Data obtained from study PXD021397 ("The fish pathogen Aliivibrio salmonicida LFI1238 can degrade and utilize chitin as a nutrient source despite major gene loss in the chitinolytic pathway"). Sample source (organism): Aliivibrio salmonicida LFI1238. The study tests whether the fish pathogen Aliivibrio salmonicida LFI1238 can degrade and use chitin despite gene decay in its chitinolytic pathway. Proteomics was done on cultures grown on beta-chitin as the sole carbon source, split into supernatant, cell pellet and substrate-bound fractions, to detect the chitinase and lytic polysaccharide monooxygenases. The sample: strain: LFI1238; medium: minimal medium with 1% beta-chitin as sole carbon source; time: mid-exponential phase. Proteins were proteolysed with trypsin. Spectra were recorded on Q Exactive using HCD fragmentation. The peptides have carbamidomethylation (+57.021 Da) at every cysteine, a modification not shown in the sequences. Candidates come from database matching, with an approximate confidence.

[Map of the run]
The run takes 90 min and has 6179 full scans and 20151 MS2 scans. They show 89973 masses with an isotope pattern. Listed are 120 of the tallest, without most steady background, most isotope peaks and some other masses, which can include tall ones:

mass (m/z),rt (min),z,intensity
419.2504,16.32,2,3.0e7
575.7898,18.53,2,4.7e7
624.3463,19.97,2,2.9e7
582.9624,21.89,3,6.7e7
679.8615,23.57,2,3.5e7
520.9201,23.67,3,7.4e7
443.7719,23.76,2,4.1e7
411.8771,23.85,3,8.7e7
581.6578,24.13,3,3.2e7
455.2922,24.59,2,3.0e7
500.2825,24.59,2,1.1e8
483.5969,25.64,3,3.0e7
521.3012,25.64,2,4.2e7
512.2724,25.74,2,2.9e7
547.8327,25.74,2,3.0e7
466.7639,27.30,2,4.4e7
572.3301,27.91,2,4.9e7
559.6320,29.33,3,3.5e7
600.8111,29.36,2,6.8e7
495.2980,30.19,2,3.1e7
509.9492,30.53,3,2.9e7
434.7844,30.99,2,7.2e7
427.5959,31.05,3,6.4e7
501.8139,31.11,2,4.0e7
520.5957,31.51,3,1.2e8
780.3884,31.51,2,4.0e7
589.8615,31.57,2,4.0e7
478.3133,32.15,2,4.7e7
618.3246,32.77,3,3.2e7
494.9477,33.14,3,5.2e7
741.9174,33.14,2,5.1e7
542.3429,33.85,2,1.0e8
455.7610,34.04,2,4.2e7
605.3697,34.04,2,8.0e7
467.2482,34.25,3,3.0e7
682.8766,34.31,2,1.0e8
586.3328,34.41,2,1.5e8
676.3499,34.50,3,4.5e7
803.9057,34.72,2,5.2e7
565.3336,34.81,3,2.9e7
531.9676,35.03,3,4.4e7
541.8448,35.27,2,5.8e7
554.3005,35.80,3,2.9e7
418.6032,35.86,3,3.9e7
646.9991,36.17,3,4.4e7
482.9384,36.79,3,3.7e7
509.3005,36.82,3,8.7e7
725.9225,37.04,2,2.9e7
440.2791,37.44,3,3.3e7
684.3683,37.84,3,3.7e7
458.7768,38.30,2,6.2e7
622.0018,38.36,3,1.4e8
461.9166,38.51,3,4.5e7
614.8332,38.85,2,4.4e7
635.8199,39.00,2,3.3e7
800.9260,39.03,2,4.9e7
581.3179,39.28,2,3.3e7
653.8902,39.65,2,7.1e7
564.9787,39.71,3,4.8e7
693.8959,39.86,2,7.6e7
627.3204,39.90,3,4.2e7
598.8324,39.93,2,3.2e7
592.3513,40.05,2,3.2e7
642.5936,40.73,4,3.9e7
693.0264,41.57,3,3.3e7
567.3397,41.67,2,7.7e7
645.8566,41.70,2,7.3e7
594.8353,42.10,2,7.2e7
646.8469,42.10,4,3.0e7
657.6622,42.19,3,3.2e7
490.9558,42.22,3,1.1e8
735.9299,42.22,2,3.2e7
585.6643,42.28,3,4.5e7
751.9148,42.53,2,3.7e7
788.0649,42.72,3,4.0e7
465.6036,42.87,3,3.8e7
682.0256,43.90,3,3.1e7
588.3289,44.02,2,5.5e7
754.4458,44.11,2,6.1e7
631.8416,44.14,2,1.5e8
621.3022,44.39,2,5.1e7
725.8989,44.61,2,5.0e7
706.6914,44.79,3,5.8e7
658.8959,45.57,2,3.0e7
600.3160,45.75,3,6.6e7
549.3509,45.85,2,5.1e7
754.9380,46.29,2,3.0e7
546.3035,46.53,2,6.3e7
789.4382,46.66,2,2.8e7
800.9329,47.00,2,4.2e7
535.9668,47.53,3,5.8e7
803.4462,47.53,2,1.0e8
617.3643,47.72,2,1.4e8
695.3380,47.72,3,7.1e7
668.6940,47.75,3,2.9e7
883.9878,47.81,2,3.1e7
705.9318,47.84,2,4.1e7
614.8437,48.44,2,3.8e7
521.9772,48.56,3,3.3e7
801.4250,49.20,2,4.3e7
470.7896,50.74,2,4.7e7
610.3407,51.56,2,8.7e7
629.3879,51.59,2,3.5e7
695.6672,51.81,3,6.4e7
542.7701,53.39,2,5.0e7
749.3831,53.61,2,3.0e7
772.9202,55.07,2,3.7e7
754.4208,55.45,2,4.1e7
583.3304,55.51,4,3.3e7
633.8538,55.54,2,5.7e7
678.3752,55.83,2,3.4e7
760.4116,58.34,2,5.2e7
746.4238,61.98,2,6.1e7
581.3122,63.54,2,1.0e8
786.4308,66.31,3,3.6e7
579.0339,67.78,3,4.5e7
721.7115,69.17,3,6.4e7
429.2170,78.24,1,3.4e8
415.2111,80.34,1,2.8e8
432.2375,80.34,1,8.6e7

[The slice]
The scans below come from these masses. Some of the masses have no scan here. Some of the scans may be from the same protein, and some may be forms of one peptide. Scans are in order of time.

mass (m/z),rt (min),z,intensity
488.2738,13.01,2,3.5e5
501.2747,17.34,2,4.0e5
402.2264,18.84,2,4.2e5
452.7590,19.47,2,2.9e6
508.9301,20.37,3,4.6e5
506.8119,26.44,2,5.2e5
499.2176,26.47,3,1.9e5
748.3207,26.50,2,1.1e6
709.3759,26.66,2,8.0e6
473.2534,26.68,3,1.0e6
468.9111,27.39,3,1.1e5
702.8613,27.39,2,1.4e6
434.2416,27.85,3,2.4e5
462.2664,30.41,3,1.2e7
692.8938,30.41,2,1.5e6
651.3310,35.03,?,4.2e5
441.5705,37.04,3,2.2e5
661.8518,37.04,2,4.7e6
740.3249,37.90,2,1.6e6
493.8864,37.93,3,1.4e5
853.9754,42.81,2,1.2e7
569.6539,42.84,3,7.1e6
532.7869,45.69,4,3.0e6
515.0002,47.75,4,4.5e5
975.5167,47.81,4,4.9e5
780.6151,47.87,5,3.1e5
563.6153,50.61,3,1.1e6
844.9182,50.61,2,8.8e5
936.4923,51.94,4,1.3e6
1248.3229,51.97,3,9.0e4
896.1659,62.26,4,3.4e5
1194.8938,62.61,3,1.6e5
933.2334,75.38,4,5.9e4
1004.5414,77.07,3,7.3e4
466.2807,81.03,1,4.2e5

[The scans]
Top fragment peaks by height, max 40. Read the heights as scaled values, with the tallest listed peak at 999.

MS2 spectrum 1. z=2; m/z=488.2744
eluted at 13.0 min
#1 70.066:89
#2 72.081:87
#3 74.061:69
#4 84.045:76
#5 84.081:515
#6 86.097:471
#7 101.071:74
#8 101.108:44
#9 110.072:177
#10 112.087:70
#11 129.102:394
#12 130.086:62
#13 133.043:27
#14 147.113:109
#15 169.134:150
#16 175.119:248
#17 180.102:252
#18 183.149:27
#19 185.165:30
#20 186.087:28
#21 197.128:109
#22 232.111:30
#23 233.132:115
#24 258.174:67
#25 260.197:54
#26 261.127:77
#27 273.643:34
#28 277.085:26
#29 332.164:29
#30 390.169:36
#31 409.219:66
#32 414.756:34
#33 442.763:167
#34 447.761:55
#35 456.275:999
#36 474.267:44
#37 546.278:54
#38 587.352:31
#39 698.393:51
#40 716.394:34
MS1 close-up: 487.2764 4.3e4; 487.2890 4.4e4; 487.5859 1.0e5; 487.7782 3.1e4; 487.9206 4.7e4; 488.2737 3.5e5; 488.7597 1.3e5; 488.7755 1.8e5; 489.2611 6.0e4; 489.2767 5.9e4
Suggested sequence: M(ox)LAEAIRR
Match probability: 99%
Protein: Ribose-phosphate pyrophosphokinase (prs, B6EHH1)
Fragment annotation: p-64^2 (456.275); L/I immonium (86.097); y1 (175.119); a2 (233.132); b2-64 (197.128); b2 (261.127); E-18 immonium (84.045); R-17 immonium (112.087); y4^2 (258.174); y6-17 (698.393); y7^2 (414.756); b3 (332.164)
Probable co-eluting peptide: LM(ox)EIAQQK [z=2] - y1 (147.113); b3 (390.169); y4 (474.267); y5 (587.352); y6 (716.394)

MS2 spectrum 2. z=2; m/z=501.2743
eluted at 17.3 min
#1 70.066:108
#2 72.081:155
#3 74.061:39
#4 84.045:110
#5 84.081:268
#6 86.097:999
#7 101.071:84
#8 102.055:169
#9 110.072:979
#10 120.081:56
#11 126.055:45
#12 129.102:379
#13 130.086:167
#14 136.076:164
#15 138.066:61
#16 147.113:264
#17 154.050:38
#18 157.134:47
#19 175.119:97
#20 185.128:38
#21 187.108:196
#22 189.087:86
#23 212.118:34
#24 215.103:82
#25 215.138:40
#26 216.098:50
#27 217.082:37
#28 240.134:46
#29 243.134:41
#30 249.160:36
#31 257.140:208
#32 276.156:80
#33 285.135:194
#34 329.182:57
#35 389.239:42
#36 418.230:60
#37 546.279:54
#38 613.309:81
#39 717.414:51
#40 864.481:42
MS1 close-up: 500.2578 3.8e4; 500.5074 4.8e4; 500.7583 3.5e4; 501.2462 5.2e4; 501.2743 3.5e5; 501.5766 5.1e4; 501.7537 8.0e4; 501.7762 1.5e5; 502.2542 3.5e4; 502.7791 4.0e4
Suggested sequence: HFSQLLEK
Match probability: 99%
Protein: Isopentenyl-diphosphate delta-isomerase (VSAL_II0593, B6ERL4)
Fragment annotation: L/I immonium (86.097); H immonium (110.072); y1-18 (129.102); K-17 immonium (84.081); y1 (147.113); a2 (257.140); b2 (285.135); E immonium (102.055); y1-17 (130.086); E-18 immonium (84.045); Q immonium (101.071); b5 (613.309); y2 (276.156); internal SQL (329.182); F immonium (120.081); y6 (717.414); internal SQ (216.098); y7 (864.481); y3 (389.239); internal LE (243.134); internal LE-28 (215.138)

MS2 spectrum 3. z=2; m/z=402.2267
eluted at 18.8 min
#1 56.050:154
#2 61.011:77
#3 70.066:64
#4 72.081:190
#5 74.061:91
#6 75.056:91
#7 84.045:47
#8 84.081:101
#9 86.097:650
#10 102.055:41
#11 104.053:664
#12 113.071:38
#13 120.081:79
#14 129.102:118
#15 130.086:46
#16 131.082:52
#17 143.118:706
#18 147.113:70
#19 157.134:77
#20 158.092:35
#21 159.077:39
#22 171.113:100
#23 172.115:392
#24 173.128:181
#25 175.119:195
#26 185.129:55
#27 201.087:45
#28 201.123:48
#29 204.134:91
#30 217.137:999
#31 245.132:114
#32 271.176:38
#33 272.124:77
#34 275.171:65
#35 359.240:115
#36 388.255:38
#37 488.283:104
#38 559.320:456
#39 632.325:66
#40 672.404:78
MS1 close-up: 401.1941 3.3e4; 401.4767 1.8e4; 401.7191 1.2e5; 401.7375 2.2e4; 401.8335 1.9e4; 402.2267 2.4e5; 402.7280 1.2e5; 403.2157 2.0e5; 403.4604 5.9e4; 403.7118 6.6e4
Suggested sequence: MLAEAIR
Match probability: 99%
Protein: Ribose-phosphate pyrophosphokinase (prs, B6EHH1)
Fragment annotation: a2 (217.137); M immonium (104.053); L/I immonium (86.097); y5 (559.320); y1 (175.119); y3 (359.240); b2 (245.132); y4 (488.283); y6 (672.404); internal AEA (272.124); internal LA-28 (157.134); internal LA (185.129); E-18 immonium (84.045); internal AE (201.087); E immonium (102.055); y2-17 (271.176); y1-17 (158.092)

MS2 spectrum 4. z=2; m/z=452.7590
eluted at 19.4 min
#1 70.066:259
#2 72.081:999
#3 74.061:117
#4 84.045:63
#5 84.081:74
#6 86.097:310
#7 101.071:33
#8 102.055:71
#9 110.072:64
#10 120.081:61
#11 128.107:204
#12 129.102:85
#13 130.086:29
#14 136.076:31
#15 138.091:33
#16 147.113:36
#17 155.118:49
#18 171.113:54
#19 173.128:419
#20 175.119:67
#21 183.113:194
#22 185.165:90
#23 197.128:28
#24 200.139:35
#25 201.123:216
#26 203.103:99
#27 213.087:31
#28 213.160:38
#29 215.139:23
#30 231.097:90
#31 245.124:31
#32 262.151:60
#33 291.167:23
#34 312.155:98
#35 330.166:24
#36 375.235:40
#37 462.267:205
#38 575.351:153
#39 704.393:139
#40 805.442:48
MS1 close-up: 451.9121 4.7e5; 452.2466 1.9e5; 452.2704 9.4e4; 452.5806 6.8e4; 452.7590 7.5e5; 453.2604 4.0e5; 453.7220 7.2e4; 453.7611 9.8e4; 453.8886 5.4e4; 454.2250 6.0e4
Suggested sequence: VTELSLSR
Match probability: 99%
Protein: Ribose-phosphate pyrophosphokinase (prs, B6EHH1)
Fragment annotation: V immonium (72.081); a2 (173.128); L/I immonium (86.097); b2 (201.123); y4 (462.267); b2-18 (183.113); y5 (575.351); y6 (704.393); T immonium (74.061); internal TE-28 (203.103); b3-18 (312.155); internal TE (231.097); E immonium (102.055); y1 (175.119); E-18 immonium (84.045); y2 (262.151); y7 (805.442); y3 (375.235); y2-17 (245.124); internal TE-18 (213.087); b3 (330.166)

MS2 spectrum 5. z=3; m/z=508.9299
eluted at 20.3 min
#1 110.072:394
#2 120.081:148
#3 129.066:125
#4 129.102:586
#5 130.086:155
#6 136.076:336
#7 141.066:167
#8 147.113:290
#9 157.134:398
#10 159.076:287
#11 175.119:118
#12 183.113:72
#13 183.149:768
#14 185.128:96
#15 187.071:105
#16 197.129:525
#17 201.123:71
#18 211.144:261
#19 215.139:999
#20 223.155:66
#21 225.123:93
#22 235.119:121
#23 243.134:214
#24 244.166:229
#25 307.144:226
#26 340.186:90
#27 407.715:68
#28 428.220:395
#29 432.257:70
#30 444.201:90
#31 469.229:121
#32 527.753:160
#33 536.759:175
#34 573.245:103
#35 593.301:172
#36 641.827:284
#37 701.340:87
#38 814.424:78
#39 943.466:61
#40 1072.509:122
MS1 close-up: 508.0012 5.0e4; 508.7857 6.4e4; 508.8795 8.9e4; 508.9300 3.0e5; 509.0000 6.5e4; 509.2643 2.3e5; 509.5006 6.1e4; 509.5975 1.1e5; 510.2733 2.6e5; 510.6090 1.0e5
Suggested sequence: ELPIEELKEHCK
Match probability: 99%
Protein: Isopentenyl-diphosphate delta-isomerase (VSAL_II0593, B6ERL4)
Fragment annotation: a2 (215.139); internal LP-28 (183.149); y1-18 (129.102); y10^3 (428.220); H immonium (110.072); y1 (147.113); y10^2 (641.827); internal LP (211.144); y2 (307.144); b2 (243.134); y8^2 (536.759); y9^2 (593.301); y8-18^2 (527.753); y1-17 (130.086); y8 (1072.509); internal PIEE (469.229); y4 (573.245); b2-18 (225.123); b3 (340.186); y3 (444.201); y5 (701.340); y6 (814.424); y6^2 (407.715); y7 (943.466)

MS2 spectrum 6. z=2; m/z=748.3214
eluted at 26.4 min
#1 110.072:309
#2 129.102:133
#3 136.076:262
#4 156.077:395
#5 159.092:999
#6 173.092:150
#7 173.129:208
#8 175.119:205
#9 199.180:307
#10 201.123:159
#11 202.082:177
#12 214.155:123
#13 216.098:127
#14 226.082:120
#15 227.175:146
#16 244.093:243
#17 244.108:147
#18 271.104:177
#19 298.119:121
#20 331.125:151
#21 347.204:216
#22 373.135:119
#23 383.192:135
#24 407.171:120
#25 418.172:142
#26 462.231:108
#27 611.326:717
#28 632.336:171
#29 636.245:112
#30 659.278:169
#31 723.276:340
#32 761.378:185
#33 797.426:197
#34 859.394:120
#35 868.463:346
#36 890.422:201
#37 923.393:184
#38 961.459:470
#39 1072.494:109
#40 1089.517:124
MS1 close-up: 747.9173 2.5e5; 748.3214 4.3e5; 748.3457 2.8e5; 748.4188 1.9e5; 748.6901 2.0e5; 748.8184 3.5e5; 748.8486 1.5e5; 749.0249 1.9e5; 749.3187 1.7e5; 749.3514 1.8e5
Suggested sequence: ISNEESISAM(ox)FDH
Match probability: 99%
Protein: Ribose-phosphate pyrophosphokinase (prs, B6EHH1)
Fragment annotation: y1 (156.077); y6 (723.276); H immonium (110.072); a2 (173.129); y8 (923.393); y2 (271.104); y6-64 (659.278); b2 (201.123); internal SNE (331.125); y3 (418.172); y8-64 (859.394); internal NEE (373.135); y5 (636.245)

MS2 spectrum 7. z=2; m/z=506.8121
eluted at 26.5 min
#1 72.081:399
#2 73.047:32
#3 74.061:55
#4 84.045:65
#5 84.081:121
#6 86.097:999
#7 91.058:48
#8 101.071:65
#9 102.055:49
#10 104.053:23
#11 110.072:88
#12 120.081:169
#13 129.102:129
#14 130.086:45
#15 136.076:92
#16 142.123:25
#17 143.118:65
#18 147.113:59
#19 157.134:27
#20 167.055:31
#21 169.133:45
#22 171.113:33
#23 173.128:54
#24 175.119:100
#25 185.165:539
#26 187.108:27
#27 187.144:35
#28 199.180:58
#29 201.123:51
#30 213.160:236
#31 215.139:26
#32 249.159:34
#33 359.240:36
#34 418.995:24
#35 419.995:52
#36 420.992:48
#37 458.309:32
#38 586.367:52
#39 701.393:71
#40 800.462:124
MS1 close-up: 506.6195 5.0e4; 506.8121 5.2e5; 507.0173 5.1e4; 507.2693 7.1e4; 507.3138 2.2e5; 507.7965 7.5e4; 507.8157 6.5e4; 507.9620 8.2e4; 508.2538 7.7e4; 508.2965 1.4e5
Suggested sequence: VIVDQVALR
Match probability: 99%
Protein: Isopentenyl-diphosphate delta-isomerase (VSAL_II0593, B6ERL4)
Fragment annotation: L/I immonium (86.097); a2 (185.165); V immonium (72.081); b2 (213.160); y7 (800.462); y1 (175.119); y6 (701.393); Q immonium (101.071); internal VA-28 (143.118); Q-17 immonium (84.045); y5 (586.367); y3 (359.240); internal VA (171.113); y4 (458.309)

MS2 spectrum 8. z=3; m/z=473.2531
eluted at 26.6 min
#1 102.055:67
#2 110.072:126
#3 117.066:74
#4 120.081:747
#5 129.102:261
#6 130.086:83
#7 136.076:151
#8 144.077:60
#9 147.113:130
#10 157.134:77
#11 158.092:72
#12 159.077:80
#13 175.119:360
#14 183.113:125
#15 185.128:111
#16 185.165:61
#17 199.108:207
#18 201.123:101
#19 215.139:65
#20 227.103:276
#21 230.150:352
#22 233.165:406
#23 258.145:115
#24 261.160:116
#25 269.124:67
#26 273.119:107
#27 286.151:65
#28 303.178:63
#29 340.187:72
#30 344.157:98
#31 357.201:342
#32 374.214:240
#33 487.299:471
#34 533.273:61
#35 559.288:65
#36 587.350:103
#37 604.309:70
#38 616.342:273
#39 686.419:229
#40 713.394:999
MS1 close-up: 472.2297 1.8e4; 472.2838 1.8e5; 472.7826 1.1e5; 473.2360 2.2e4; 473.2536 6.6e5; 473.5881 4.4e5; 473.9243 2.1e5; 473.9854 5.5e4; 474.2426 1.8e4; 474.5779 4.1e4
Suggested sequence: LFTGNATPELAQR
Match probability: 99%
Protein: Ribose-phosphate pyrophosphokinase (prs, B6EHH1)
Fragment annotation: y6 (713.394); F immonium (120.081); y4 (487.299); a2 (233.165); y1 (175.119); y6^2 (357.201); internal PE (227.103); y5 (616.342); y3 (374.214); internal TP (199.108); b2 (261.160); internal LA (185.128); internal TGN (273.119); internal TGNA (344.157); internal TG (159.077); internal LA-28 (157.134); internal PEL (340.187); y1-17 (158.092); b6 (604.309); E immonium (102.055); y2-17 (286.151); y2 (303.178); b5 (533.273)

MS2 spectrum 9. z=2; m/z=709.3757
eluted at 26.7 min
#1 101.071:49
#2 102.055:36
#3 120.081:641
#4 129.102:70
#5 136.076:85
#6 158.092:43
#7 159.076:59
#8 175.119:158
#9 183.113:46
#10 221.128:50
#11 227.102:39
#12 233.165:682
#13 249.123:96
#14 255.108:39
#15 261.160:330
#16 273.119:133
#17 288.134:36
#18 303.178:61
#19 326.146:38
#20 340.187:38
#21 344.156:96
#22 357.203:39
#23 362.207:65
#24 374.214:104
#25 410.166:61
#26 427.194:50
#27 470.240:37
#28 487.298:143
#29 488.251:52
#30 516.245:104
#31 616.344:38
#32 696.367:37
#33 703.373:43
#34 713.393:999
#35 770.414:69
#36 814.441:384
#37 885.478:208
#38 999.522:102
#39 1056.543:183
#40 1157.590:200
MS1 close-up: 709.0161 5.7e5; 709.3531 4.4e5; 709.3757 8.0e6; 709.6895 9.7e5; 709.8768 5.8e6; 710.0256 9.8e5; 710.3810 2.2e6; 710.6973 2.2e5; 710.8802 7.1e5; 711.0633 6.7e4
Same neutral mass as scan 8, in a different charge state and at about the same time. Shared peaks include scan 8's b2, y1, y2, y3, y4, y5, y6 and y6^2.
Suggested sequence: LFTGNATPELAQR
Match probability: 99%
Protein: Ribose-phosphate pyrophosphokinase (prs, B6EHH1)
Fragment annotation: y6 (713.393); a2 (233.165); F immonium (120.081); y7 (814.441); b2 (261.160); y8 (885.478); y11 (1157.590); y10 (1056.543); y1 (175.119); y4 (487.298); internal TGN (273.119); y3 (374.214); b5-17 (516.245); y9 (999.522); internal TGNA (344.156); internal FT (249.123); b3 (362.207); y2 (303.178); internal TG (159.076); internal FT-28 (221.128); Q immonium (101.071); y1-17 (158.092); internal PE (227.102); internal TGN-18 (255.108); y6^2 (357.203); internal PEL (340.187); y5 (616.344); y6-17 (696.367); E immonium (102.055)

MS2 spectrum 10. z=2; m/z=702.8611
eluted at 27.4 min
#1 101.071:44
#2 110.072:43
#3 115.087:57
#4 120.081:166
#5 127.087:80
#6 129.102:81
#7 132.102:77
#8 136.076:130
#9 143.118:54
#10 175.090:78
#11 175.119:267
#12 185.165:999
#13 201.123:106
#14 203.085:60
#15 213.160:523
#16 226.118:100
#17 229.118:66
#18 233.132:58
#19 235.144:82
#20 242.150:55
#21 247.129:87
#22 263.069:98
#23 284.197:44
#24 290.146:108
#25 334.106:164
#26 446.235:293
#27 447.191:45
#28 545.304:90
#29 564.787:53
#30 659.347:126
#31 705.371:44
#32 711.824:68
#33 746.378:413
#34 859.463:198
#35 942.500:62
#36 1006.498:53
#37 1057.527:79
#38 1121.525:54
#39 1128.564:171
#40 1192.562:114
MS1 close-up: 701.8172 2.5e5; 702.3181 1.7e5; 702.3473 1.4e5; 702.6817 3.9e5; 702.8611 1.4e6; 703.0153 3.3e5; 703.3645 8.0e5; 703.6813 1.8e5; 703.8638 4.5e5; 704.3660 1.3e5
Suggested sequence: VIADM(ox)LSNVGVDR
Match probability: 99%
Protein: Ribose-phosphate pyrophosphokinase (prs, B6EHH1)
Fragment annotation: a2 (185.165); b2 (213.160); b7 (746.378); y4 (446.235); y1 (175.119); y8 (859.463); y11-64 (1128.564); internal ADM(ox) (334.106); b6 (659.347); y11 (1192.562); y2 (290.146); internal LS (201.123); internal DM(ox) (263.069); y5 (545.304); y10-64 (1057.527); y9-64 (942.500); y10 (1121.525); y9 (1006.498); internal IADM(ox) (447.191); b3 (284.197)

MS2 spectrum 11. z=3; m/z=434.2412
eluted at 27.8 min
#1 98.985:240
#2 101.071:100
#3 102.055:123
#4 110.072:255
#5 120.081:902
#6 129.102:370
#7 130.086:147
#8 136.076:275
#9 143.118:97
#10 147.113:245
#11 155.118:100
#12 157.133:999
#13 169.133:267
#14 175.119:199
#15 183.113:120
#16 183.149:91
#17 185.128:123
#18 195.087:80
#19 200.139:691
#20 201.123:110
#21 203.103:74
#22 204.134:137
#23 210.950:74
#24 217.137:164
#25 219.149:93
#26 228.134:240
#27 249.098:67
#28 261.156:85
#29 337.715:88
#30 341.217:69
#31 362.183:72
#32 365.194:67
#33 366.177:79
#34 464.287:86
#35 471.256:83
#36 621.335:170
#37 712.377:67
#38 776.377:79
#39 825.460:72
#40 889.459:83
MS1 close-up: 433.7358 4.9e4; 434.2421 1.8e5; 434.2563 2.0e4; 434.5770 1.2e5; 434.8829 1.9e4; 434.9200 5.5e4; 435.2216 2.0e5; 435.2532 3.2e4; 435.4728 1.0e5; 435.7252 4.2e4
Suggested sequence: AINILTFHM(ox)PK
Match probability: 90%
Protein: Isopentenyl-diphosphate delta-isomerase (VSAL_II0593, B6ERL4)
Fragment annotation: a2 (157.133); F immonium (120.081); y1-18 (129.102); H immonium (110.072); y1 (147.113); y1-17 (130.086); b2 (185.128); y7 (889.459); y6 (776.377); y7-64 (825.460); internal INI (341.217); y6-64 (712.377)

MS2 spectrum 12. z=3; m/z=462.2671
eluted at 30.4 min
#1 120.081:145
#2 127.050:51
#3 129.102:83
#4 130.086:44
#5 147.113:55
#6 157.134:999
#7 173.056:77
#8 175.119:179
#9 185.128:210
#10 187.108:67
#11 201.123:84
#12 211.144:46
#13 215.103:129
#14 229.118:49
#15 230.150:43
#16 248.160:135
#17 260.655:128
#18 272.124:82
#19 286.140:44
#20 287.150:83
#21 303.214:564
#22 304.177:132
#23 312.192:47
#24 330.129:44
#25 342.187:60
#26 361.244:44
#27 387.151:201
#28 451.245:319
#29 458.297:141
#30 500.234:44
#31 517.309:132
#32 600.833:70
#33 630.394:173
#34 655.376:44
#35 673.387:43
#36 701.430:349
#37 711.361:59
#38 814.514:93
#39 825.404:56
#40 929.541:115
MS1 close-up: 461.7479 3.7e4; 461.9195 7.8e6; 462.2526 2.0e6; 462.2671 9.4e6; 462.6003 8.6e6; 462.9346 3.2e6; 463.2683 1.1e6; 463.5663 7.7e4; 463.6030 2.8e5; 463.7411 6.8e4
Suggested sequence: ALGDVDIAIVDKR
Match probability: 99%
Protein: Ribose-phosphate pyrophosphokinase (prs, B6EHH1)
Fragment annotation: a2 (157.134); y2 (303.214); y6 (701.430); b2 (185.128); internal GDVD (387.151); y1 (175.119); y5 (630.394); y4 (517.309); internal DV (215.103); y8 (929.541); y7 (814.514); internal DI-28 (201.123); internal GDV (272.124); internal GD (173.056); y11^2 (600.833); internal DV-28 (187.108); internal DI (229.118); internal DVD (330.129); internal LGD (286.140)
Probable co-eluting peptide: FRFPYNTPLTK [z=3] - y1 (147.113); y2 (248.160); b2 (304.177); y3 (361.244); b3 (451.245); y4 (458.297); y6 (673.387); b5 (711.361); b6 (825.404)

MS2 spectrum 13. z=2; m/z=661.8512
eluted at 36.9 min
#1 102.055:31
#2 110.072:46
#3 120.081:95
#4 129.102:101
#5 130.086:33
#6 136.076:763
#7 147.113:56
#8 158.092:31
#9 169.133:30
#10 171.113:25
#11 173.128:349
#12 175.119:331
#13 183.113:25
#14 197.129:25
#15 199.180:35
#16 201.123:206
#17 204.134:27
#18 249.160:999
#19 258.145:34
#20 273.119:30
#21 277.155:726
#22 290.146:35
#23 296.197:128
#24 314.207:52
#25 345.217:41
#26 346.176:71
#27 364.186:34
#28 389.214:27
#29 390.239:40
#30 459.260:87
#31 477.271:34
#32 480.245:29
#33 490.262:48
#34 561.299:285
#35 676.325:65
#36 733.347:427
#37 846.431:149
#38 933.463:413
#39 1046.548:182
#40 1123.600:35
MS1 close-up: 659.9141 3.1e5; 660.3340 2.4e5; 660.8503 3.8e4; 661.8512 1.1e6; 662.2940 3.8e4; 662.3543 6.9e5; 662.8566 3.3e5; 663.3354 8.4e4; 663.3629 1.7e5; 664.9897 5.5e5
Suggested sequence: LYISLGDATVDR
Match probability: 99%
Protein: Ribose-phosphate pyrophosphokinase (prs, B6EHH1)
Fragment annotation: a2 (249.160); Y immonium (136.076); b2 (277.155); y7 (733.347); y9 (933.463); internal IS-28 (173.128); y1 (175.119); y5 (561.299); internal IS (201.123); y10 (1046.548); y8 (846.431); internal ISL-18 (296.197); b4-18 (459.260); internal YIS-18 (346.176); y6 (676.325); internal ISL (314.207); y4 (490.262); b3 (390.239); y2 (290.146); internal SLG (258.145); b4 (477.271); internal YIS (364.186); y1-17 (158.092); y2-17 (273.119); y3 (389.214); internal IS-18 (183.113); internal LG (171.113)

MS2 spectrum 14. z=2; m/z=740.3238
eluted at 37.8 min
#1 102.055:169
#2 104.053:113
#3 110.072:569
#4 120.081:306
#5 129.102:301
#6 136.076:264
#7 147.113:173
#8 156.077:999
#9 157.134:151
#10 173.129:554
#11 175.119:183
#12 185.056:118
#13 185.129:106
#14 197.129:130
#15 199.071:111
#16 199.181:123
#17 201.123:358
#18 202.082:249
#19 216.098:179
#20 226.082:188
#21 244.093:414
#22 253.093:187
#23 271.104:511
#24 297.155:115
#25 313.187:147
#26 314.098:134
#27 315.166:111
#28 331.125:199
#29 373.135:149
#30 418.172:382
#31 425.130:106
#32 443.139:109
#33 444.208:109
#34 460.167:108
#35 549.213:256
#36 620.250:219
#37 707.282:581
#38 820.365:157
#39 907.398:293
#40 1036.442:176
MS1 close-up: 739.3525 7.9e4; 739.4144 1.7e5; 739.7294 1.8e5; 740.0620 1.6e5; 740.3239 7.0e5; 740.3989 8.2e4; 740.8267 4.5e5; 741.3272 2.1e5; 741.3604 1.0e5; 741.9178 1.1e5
Against scan 6, the neutral mass is about 16.00 Da lighter. The peaks in common include scan 6's b2, y1, y2 and y3. Moved by the same mass: scan 6's y5 to 620.250, y6 to 707.282, y8 to 907.398.
Suggested sequence: ISNEESISAMFDH
Match probability: 99%
Protein: Ribose-phosphate pyrophosphokinase (prs, B6EHH1)
Fragment annotation: y1 (156.077); y6 (707.282); H immonium (110.072); a2 (173.129); y2 (271.104); internal NE (244.093); y3 (418.172); b2 (201.123); F immonium (120.081); y8 (907.398); y4 (549.213); internal SN (202.082); y5 (620.250); internal SNE (331.125); internal NE-18 (226.082); y2-18 (253.093); internal NE-28 (216.098); y9 (1036.442); E immonium (102.055); y7 (820.365); internal NEE (373.135); b3-18 (297.155); M immonium (104.053); b3 (315.166); b4 (444.208); internal SNEE (460.167)

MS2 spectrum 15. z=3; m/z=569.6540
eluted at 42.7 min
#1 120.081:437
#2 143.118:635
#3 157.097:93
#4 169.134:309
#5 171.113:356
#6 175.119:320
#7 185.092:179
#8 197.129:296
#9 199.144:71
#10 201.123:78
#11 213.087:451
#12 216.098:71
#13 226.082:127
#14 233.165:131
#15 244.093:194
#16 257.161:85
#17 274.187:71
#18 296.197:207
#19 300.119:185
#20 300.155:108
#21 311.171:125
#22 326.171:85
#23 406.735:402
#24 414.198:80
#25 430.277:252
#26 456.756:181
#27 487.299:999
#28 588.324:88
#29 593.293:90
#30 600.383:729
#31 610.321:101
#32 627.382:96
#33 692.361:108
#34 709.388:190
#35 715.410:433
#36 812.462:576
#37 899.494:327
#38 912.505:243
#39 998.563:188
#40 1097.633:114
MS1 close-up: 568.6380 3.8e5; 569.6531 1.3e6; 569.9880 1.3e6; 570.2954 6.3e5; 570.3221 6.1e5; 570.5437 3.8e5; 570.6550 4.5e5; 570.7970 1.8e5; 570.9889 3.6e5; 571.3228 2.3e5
Suggested sequence: GLENPVVVSPDLGGVVR
Match probability: 99%
Protein: Ribose-phosphate pyrophosphokinase (prs, B6EHH1)
Fragment annotation: y5 (487.299); y6 (600.383); a2 (143.118); y8 (812.462); internal PD (213.087); y7 (715.410); y8^2 (406.735); b2 (171.113); y9 (899.494); y1 (175.119); internal PV-28 (169.134); internal PV (197.129); y4 (430.277); internal PVV (296.197); internal EN (244.093); b7 (709.388); y10 (998.563); internal SPD (300.119); internal SP (185.092); internal EN-18 (226.082); internal NPV (311.171); y11 (1097.633); b7-17 (692.361); b3 (300.155); b6 (610.321); internal GV (157.097); b6-17 (593.293); y2-17 (257.161); internal PDL (326.171); b4 (414.198); internal VV (199.144); internal EN-28 (216.098); y2 (274.187)

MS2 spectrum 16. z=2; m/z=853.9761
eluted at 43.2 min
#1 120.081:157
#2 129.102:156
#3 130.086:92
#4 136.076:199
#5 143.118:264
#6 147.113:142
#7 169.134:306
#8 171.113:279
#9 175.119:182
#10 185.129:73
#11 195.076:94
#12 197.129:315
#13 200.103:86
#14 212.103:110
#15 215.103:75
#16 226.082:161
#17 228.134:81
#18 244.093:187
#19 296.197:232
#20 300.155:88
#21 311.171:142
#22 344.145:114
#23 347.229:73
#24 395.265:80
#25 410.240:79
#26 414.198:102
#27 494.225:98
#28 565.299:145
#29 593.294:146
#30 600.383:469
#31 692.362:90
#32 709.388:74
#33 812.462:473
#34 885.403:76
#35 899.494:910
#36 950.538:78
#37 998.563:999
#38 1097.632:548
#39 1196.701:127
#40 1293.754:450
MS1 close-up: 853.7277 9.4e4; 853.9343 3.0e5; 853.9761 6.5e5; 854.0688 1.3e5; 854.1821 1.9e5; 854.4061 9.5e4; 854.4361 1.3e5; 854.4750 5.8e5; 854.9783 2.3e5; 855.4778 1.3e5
Same neutral mass as scan 15, in a different charge state. Shared peaks include that scan's b4, b7, y1, y6, y8, y9, y10 and y11.
Suggested sequence: GLENPVVVSPDLGGVVR
Match probability: 99%
Protein: Ribose-phosphate pyrophosphokinase (prs, B6EHH1)
Fragment annotation: y10 (998.563); y9 (899.494); y11 (1097.632); y8 (812.462); y6 (600.383); y13 (1293.754); internal PV (197.129); internal PV-28 (169.134); b2 (171.113); a2 (143.118); internal PVV (296.197); internal EN (244.093); y1 (175.119); internal EN-18 (226.082); b6-17 (593.294); internal NPV (311.171); y12 (1196.701); internal NP (212.103); b4 (414.198); b5-17 (494.225); b7-17 (692.362); b3 (300.155); internal LGG (228.134); internal PVVV (395.265); internal NPVV (410.240); b7 (709.388)

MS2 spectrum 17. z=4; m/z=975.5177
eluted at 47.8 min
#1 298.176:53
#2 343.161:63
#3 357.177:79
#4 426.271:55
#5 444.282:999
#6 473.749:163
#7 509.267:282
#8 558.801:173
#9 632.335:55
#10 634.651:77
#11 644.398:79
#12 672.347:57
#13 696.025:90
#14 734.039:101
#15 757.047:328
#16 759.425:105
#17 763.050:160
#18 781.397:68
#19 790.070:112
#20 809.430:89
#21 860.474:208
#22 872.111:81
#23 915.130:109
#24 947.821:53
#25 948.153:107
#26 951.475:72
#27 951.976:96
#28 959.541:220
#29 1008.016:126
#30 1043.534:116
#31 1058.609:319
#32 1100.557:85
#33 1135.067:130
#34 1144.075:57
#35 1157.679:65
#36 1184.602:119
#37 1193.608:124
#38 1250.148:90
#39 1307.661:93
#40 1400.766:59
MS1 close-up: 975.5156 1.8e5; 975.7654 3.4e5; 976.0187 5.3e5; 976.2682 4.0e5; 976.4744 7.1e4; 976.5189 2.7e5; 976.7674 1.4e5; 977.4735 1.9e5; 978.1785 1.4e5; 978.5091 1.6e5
Suggested sequence: RVFAYATHAVFSGTAAHNIANSVIDQVVVTDSIPLSK
Match probability: 99%
Protein: Ribose-phosphate pyrophosphokinase (prs, B6EHH1)
Fragment annotation: y4 (444.282); y10 (1058.609); b9^2 (509.267); y9 (959.541); y8 (860.474); b10^2 (558.801); b8^2 (473.749); b22^3 (763.050); b22-18^2 (1135.067); b19^2 (1008.016); b23^2 (1193.608); b23-18^2 (1184.602); b20^2 (1043.534); b27^3 13C (948.153); y7 (759.425); b21^3 (734.039); b18^2 13C (951.976); b25^2 (1307.661); b20^3 (696.025); b24^2 (1250.148); b7 (809.430); b21^2 (1100.557); b25^3 (872.111); y6 (644.398); internal IDQ (357.177); b18^3 (634.651); b18^2 (951.475); b15-18^2 (781.397); y11 (1157.679); internal DQV (343.161); y13 (1400.766); b19^3 (672.347); b22^2 (1144.075); b11^2 (632.335); y4-18 (426.271); b27^3 (947.821); internal SIP (298.176)

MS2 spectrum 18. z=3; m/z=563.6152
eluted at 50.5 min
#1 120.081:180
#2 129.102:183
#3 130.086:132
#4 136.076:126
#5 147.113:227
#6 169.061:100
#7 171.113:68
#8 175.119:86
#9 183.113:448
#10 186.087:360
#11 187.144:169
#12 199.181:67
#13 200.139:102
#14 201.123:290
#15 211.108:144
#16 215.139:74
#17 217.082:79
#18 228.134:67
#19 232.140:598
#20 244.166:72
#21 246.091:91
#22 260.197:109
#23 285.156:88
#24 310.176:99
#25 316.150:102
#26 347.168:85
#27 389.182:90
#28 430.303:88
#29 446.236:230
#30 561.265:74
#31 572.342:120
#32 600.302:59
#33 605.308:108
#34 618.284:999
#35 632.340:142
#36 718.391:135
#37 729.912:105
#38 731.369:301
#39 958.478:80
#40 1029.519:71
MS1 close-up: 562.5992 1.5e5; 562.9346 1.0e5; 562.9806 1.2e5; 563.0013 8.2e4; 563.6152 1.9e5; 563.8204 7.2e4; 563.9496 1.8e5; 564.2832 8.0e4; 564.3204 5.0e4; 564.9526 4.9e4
Suggested sequence: ANVSEVMNLIGDVDGR
Match probability: 99%
Protein: Ribose-phosphate pyrophosphokinase (prs, B6EHH1)
Fragment annotation: y6 (618.284); y2 (232.140); b2 (186.087); y7 (731.369); y4 (446.236); internal VSE (316.150); internal NL-28 (200.139); b2-17 (169.061); internal MN (246.091); b3 (285.156); y1 (175.119); y3 (347.168); internal SE (217.082); y5 (561.265); internal IG (171.113); internal NL (228.134); b6 (600.302)

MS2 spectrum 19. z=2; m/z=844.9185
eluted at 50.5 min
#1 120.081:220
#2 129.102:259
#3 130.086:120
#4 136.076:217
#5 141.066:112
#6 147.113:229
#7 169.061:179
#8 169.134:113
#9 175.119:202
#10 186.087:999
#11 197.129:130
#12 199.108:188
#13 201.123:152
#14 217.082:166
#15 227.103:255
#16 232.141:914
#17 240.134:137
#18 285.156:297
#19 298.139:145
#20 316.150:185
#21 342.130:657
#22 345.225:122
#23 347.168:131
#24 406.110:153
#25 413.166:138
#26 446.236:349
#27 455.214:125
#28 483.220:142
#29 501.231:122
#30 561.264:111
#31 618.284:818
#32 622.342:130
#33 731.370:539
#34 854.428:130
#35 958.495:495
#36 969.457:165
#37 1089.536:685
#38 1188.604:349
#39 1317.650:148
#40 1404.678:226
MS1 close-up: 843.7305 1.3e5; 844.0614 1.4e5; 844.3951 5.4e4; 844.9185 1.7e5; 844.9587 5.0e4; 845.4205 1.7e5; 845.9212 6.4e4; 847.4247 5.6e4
Same neutral mass as scan 18, in a different charge state and at about the same time. Recurring here: scan 18's b3, y1, y2, y3, y4, y5, y6 and y7.
Suggested sequence: ANVSEVMNLIGDVDGR
Match probability: 99%
Protein: Ribose-phosphate pyrophosphokinase (prs, B6EHH1)
Fragment annotation: b2 (186.087); y2 (232.141); y6 (618.284); y10 (1089.536); y7 (731.370); y9 (958.495); y11 (1188.604); y4 (446.236); b3 (285.156); y13 (1404.678); y1 (175.119); internal VSE (316.150); b2-17 (169.061); internal SE (217.082); y12 (1317.650); internal VSE-18 (298.139); b5-18 (483.220); y3 (347.168); b5 (501.231); y5 (561.264)

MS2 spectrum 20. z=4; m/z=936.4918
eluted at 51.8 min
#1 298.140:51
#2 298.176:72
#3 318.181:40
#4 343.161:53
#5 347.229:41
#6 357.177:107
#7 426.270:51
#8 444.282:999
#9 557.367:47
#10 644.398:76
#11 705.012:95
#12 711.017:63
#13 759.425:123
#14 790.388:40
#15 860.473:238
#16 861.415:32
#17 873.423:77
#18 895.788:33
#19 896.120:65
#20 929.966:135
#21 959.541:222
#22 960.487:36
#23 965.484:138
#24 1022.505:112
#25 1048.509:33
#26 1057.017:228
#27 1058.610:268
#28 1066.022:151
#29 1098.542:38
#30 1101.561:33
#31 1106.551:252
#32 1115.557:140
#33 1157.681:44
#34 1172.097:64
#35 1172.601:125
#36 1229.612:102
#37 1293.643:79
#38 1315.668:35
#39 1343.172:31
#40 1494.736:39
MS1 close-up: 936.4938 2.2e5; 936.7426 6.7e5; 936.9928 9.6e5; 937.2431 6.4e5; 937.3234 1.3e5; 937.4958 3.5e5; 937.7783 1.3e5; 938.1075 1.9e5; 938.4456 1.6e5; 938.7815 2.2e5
Relative to scan 17, the neutral mass is about 156.10 Da lighter. Shared peaks include scan 17's y4, y6, y7, y8, y9, y10 and y11. Shifted by that mass, divided by the ion's charge: scan 17's b18^2 to 873.423 (b17^2 here), b19^2 to 929.966 (b18^2 here), b20^2 to 965.484 (b19^2 here), b21^2 to 1022.505 (b20^2 here), b22^2 to 1066.022 (b21^2 here).
Suggested sequence: VFAYATHAVFSGTAAHNIANSVIDQVVVTDSIPLSK
Match probability: 99%
Protein: Ribose-phosphate pyrophosphokinase (prs, B6EHH1)
Fragment annotation: y4 (444.282); y10 (1058.610); b22-18^2 (1106.551); y8 (860.473); b21-18^2 (1057.017); y9 (959.541); b21^2 (1066.022); b22^2 (1115.557); b19^2 (965.484); b18^2 (929.966); b23^2 13C (1172.601); y7 (759.425); b20^2 (1022.505); internal IDQ (357.177); b24^2 (1229.612); b25^2 (1293.643); b17^2 (873.423); y6 (644.398); internal SIP (298.176); b26^3 13C (896.120); b23^2 (1172.097); b21^3 (711.017); internal DQV (343.161); y4-18 (426.270); y5 (557.367); y11 (1157.681); y3 (347.229); b7 (790.388); b3 (318.181); b15 (1494.736); b9 (960.487); b26^3 (895.788); b26^2 (1343.172)

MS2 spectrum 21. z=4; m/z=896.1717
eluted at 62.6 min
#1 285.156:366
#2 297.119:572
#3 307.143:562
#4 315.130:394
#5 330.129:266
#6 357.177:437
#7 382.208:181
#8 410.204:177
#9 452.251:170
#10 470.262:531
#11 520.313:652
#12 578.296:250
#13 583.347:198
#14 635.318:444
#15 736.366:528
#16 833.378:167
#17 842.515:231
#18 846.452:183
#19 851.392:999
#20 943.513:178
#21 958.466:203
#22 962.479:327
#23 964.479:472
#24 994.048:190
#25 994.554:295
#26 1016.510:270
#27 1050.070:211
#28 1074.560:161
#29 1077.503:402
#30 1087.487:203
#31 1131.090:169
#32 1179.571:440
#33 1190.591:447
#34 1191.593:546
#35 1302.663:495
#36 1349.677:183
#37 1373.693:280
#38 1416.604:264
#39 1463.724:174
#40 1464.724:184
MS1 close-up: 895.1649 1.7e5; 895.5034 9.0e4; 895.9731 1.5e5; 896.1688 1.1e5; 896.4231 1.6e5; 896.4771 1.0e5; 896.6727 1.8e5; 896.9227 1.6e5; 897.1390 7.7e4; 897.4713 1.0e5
Suggested sequence: ANVSEVMNLIGDVDGRDCVIVDDMIDTGGTLCK
Match probability: 90%
Protein: Ribose-phosphate pyrophosphokinase (prs, B6EHH1)
Fragment annotation: y8 (851.392); y2 (307.143); y7 (736.366); y9 (964.479); y6 (635.318); y10-18 (1077.503); b3 (285.156); internal DVD (330.129); y5 (578.296); b9 (958.466); y8-18 (833.378)
Probable co-eluting peptide: TIINGLYSDFFPYLK [z=2] - y4 (520.313); y8 (1016.510); y9 (1179.571); y11 (1349.677); y12 (1463.724)

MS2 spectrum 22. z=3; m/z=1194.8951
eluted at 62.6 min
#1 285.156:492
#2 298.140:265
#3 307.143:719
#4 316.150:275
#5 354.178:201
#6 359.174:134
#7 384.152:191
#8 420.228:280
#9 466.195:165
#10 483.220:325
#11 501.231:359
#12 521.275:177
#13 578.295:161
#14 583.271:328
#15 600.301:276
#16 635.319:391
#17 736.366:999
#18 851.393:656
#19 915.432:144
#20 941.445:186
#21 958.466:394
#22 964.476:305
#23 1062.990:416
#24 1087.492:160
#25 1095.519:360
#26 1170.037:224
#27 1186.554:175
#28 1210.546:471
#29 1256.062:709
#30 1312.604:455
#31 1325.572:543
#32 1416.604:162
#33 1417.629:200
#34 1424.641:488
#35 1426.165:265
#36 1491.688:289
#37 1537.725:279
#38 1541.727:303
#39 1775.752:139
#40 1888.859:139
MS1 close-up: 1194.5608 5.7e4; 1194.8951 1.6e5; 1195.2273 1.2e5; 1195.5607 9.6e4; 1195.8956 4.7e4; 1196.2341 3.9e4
Suggested sequence: ANVSEVMNLIGDVDGRDCVIVDDMIDTGGTLCK at M+1
Match probability: 99%
Protein: Ribose-phosphate pyrophosphokinase (prs, B6EHH1)
Fragment annotation: y7 (736.366); y2 (307.143); y23^2 (1256.062); y8 (851.393); y12 (1325.572); b3 (285.156); y13 (1424.641); y11 (1210.546); y24^2 (1312.604); y19^2 (1062.990); b9 (958.466); y6 (635.319); y10 (1095.519); b5 (501.231); b6-17 (583.271); b5-18 (483.220); y9 (964.476); y27^2 (1491.688); y3 (420.228); y14 (1537.725); b6 (600.301); internal VSE (316.150); internal VSE-18 (298.140); y26^2 (1426.165); y21^2 (1170.037); b4-18 (354.178); b9-17 (941.445); y4 (521.275); y5 (578.295); internal MNL (359.174)

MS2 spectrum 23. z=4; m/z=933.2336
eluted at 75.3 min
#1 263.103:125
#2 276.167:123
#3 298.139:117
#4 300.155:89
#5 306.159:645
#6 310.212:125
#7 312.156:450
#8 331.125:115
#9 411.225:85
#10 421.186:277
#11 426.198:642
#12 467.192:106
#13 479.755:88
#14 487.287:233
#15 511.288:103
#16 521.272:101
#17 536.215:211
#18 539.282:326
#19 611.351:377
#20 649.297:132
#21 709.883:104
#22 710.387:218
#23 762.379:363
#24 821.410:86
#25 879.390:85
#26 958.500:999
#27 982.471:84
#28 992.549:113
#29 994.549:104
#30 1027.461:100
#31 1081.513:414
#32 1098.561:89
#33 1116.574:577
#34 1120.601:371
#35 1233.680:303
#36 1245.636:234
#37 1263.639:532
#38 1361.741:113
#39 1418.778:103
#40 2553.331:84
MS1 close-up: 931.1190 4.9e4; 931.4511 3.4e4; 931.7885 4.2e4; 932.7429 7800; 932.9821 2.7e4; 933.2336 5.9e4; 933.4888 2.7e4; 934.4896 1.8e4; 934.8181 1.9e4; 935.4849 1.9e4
Suggested sequence: VLTIDLHAEQIQGFFDVPVDNIFGTPVLLDDMR at M+2
Match probability: 85%
Protein: Ribose-phosphate pyrophosphokinase (prs, B6EHH1)
Fragment annotation: y8 (958.500); y2 (306.159); internal PVDN (426.198); y10 (1116.574); y11 (1263.639); internal DVP (312.156); b10 (1120.601); y6 (762.379); internal PVDNI (539.282); b11 (1233.680); y3 (421.186); y11-18 (1245.636); b13^2 13C (710.387); y4 (536.215); y5 (649.297); internal PVL (310.212); internal FD (263.103); b12 (1361.741); b9 (992.549); internal GFFD (467.192); b13^2 (709.883); b13 (1418.778); y9-18^2 (521.272); y10-18 (1098.561); y8^2 (479.755); internal DVPV (411.225)

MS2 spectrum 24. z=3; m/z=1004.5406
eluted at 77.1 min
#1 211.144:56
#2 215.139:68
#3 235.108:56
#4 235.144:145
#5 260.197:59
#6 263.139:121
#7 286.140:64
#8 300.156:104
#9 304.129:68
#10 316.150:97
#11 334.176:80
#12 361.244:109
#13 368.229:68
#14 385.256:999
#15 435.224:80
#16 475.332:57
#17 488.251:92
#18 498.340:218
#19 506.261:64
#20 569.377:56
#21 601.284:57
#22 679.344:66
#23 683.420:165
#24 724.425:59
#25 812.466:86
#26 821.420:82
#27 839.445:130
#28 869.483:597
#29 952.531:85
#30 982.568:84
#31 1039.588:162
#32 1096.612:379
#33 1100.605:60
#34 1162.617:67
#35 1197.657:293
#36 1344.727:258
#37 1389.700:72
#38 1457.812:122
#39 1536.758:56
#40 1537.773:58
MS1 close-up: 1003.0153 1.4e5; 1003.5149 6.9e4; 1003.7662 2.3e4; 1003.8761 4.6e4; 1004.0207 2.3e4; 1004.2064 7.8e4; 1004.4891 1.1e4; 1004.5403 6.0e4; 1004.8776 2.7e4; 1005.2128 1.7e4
Suggested sequence: no reliable match

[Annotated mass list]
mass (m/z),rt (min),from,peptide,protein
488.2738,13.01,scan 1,M(ox)LAEAIRR,prs
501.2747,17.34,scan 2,HFSQLLEK,Isopentenyl-diphosphate delta-isomerase (B6ERL4)
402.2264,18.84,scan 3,MLAEAIR,prs
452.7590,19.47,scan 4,VTELSLSR,prs
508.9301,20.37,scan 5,ELPIEELKEHCK,Isopentenyl-diphosphate delta-isomerase (B6ERL4)
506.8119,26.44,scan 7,VIVDQVALR,Isopentenyl-diphosphate delta-isomerase (B6ERL4)
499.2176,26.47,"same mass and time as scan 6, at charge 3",ISNEESISAM(ox)FDH,prs
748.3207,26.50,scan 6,ISNEESISAM(ox)FDH,prs
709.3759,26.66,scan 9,LFTGNATPELAQR,prs
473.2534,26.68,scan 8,LFTGNATPELAQR,prs
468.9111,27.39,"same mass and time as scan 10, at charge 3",VIADM(ox)LSNVGVDR,prs
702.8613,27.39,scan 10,VIADM(ox)LSNVGVDR,prs
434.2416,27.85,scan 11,AINILTFHM(ox)PK,Isopentenyl-diphosphate delta-isomerase (B6ERL4)
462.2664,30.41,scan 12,ALGDVDIAIVDKR,prs
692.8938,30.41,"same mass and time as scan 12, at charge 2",ALGDVDIAIVDKR,prs
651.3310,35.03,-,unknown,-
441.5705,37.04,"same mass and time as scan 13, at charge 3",LYISLGDATVDR,prs
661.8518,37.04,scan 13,LYISLGDATVDR,prs
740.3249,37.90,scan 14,ISNEESISAMFDH,prs
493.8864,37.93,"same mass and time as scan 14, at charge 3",ISNEESISAMFDH,prs
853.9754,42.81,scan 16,GLENPVVVSPDLGGVVR,prs
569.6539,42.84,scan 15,GLENPVVVSPDLGGVVR,prs
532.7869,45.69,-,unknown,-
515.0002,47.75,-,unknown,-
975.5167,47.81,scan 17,RVFAYATHAVFSGTAAHNIANSVIDQVVVTDSIPLSK,prs
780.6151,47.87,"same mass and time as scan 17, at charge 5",RVFAYATHAVFSGTAAHNIANSVIDQVVVTDSIPLSK,prs
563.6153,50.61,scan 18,ANVSEVMNLIGDVDGR,prs
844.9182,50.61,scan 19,ANVSEVMNLIGDVDGR,prs
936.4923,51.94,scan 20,VFAYATHAVFSGTAAHNIANSVIDQVVVTDSIPLSK,prs
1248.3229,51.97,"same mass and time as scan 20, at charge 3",VFAYATHAVFSGTAAHNIANSVIDQVVVTDSIPLSK,prs
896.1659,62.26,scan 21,ANVSEVMNLIGDVDGRDCVIVDDMIDTGGTLCK,prs
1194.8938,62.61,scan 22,ANVSEVMNLIGDVDGRDCVIVDDMIDTGGTLCK at M+1,prs
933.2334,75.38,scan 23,VLTIDLHAEQIQGFFDVPVDNIFGTPVLLDDMR at M+2,prs
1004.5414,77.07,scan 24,unknown,-
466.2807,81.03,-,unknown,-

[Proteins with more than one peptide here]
- Scans 1, 3, 4, 6, 8, 9, 10, 12, 13, 14, 15, 16, 17, 18, 19, 20, 21, 22 and 23: 14 peptides of Ribose-phosphate pyrophosphokinase (prs, B6EHH1). These scans cover residues 23-35, 40-51, 129-174, 177-193, 200-212, 216-248, 260-296 and 304-332 of its 332 residues.
- Scans 2, 5, 7 and 11: 4 peptides of Isopentenyl-diphosphate delta-isomerase (VSAL_II0593, B6ERL4). These scans cover residues 81-88, 134-144 and 154-174 of its 548 residues.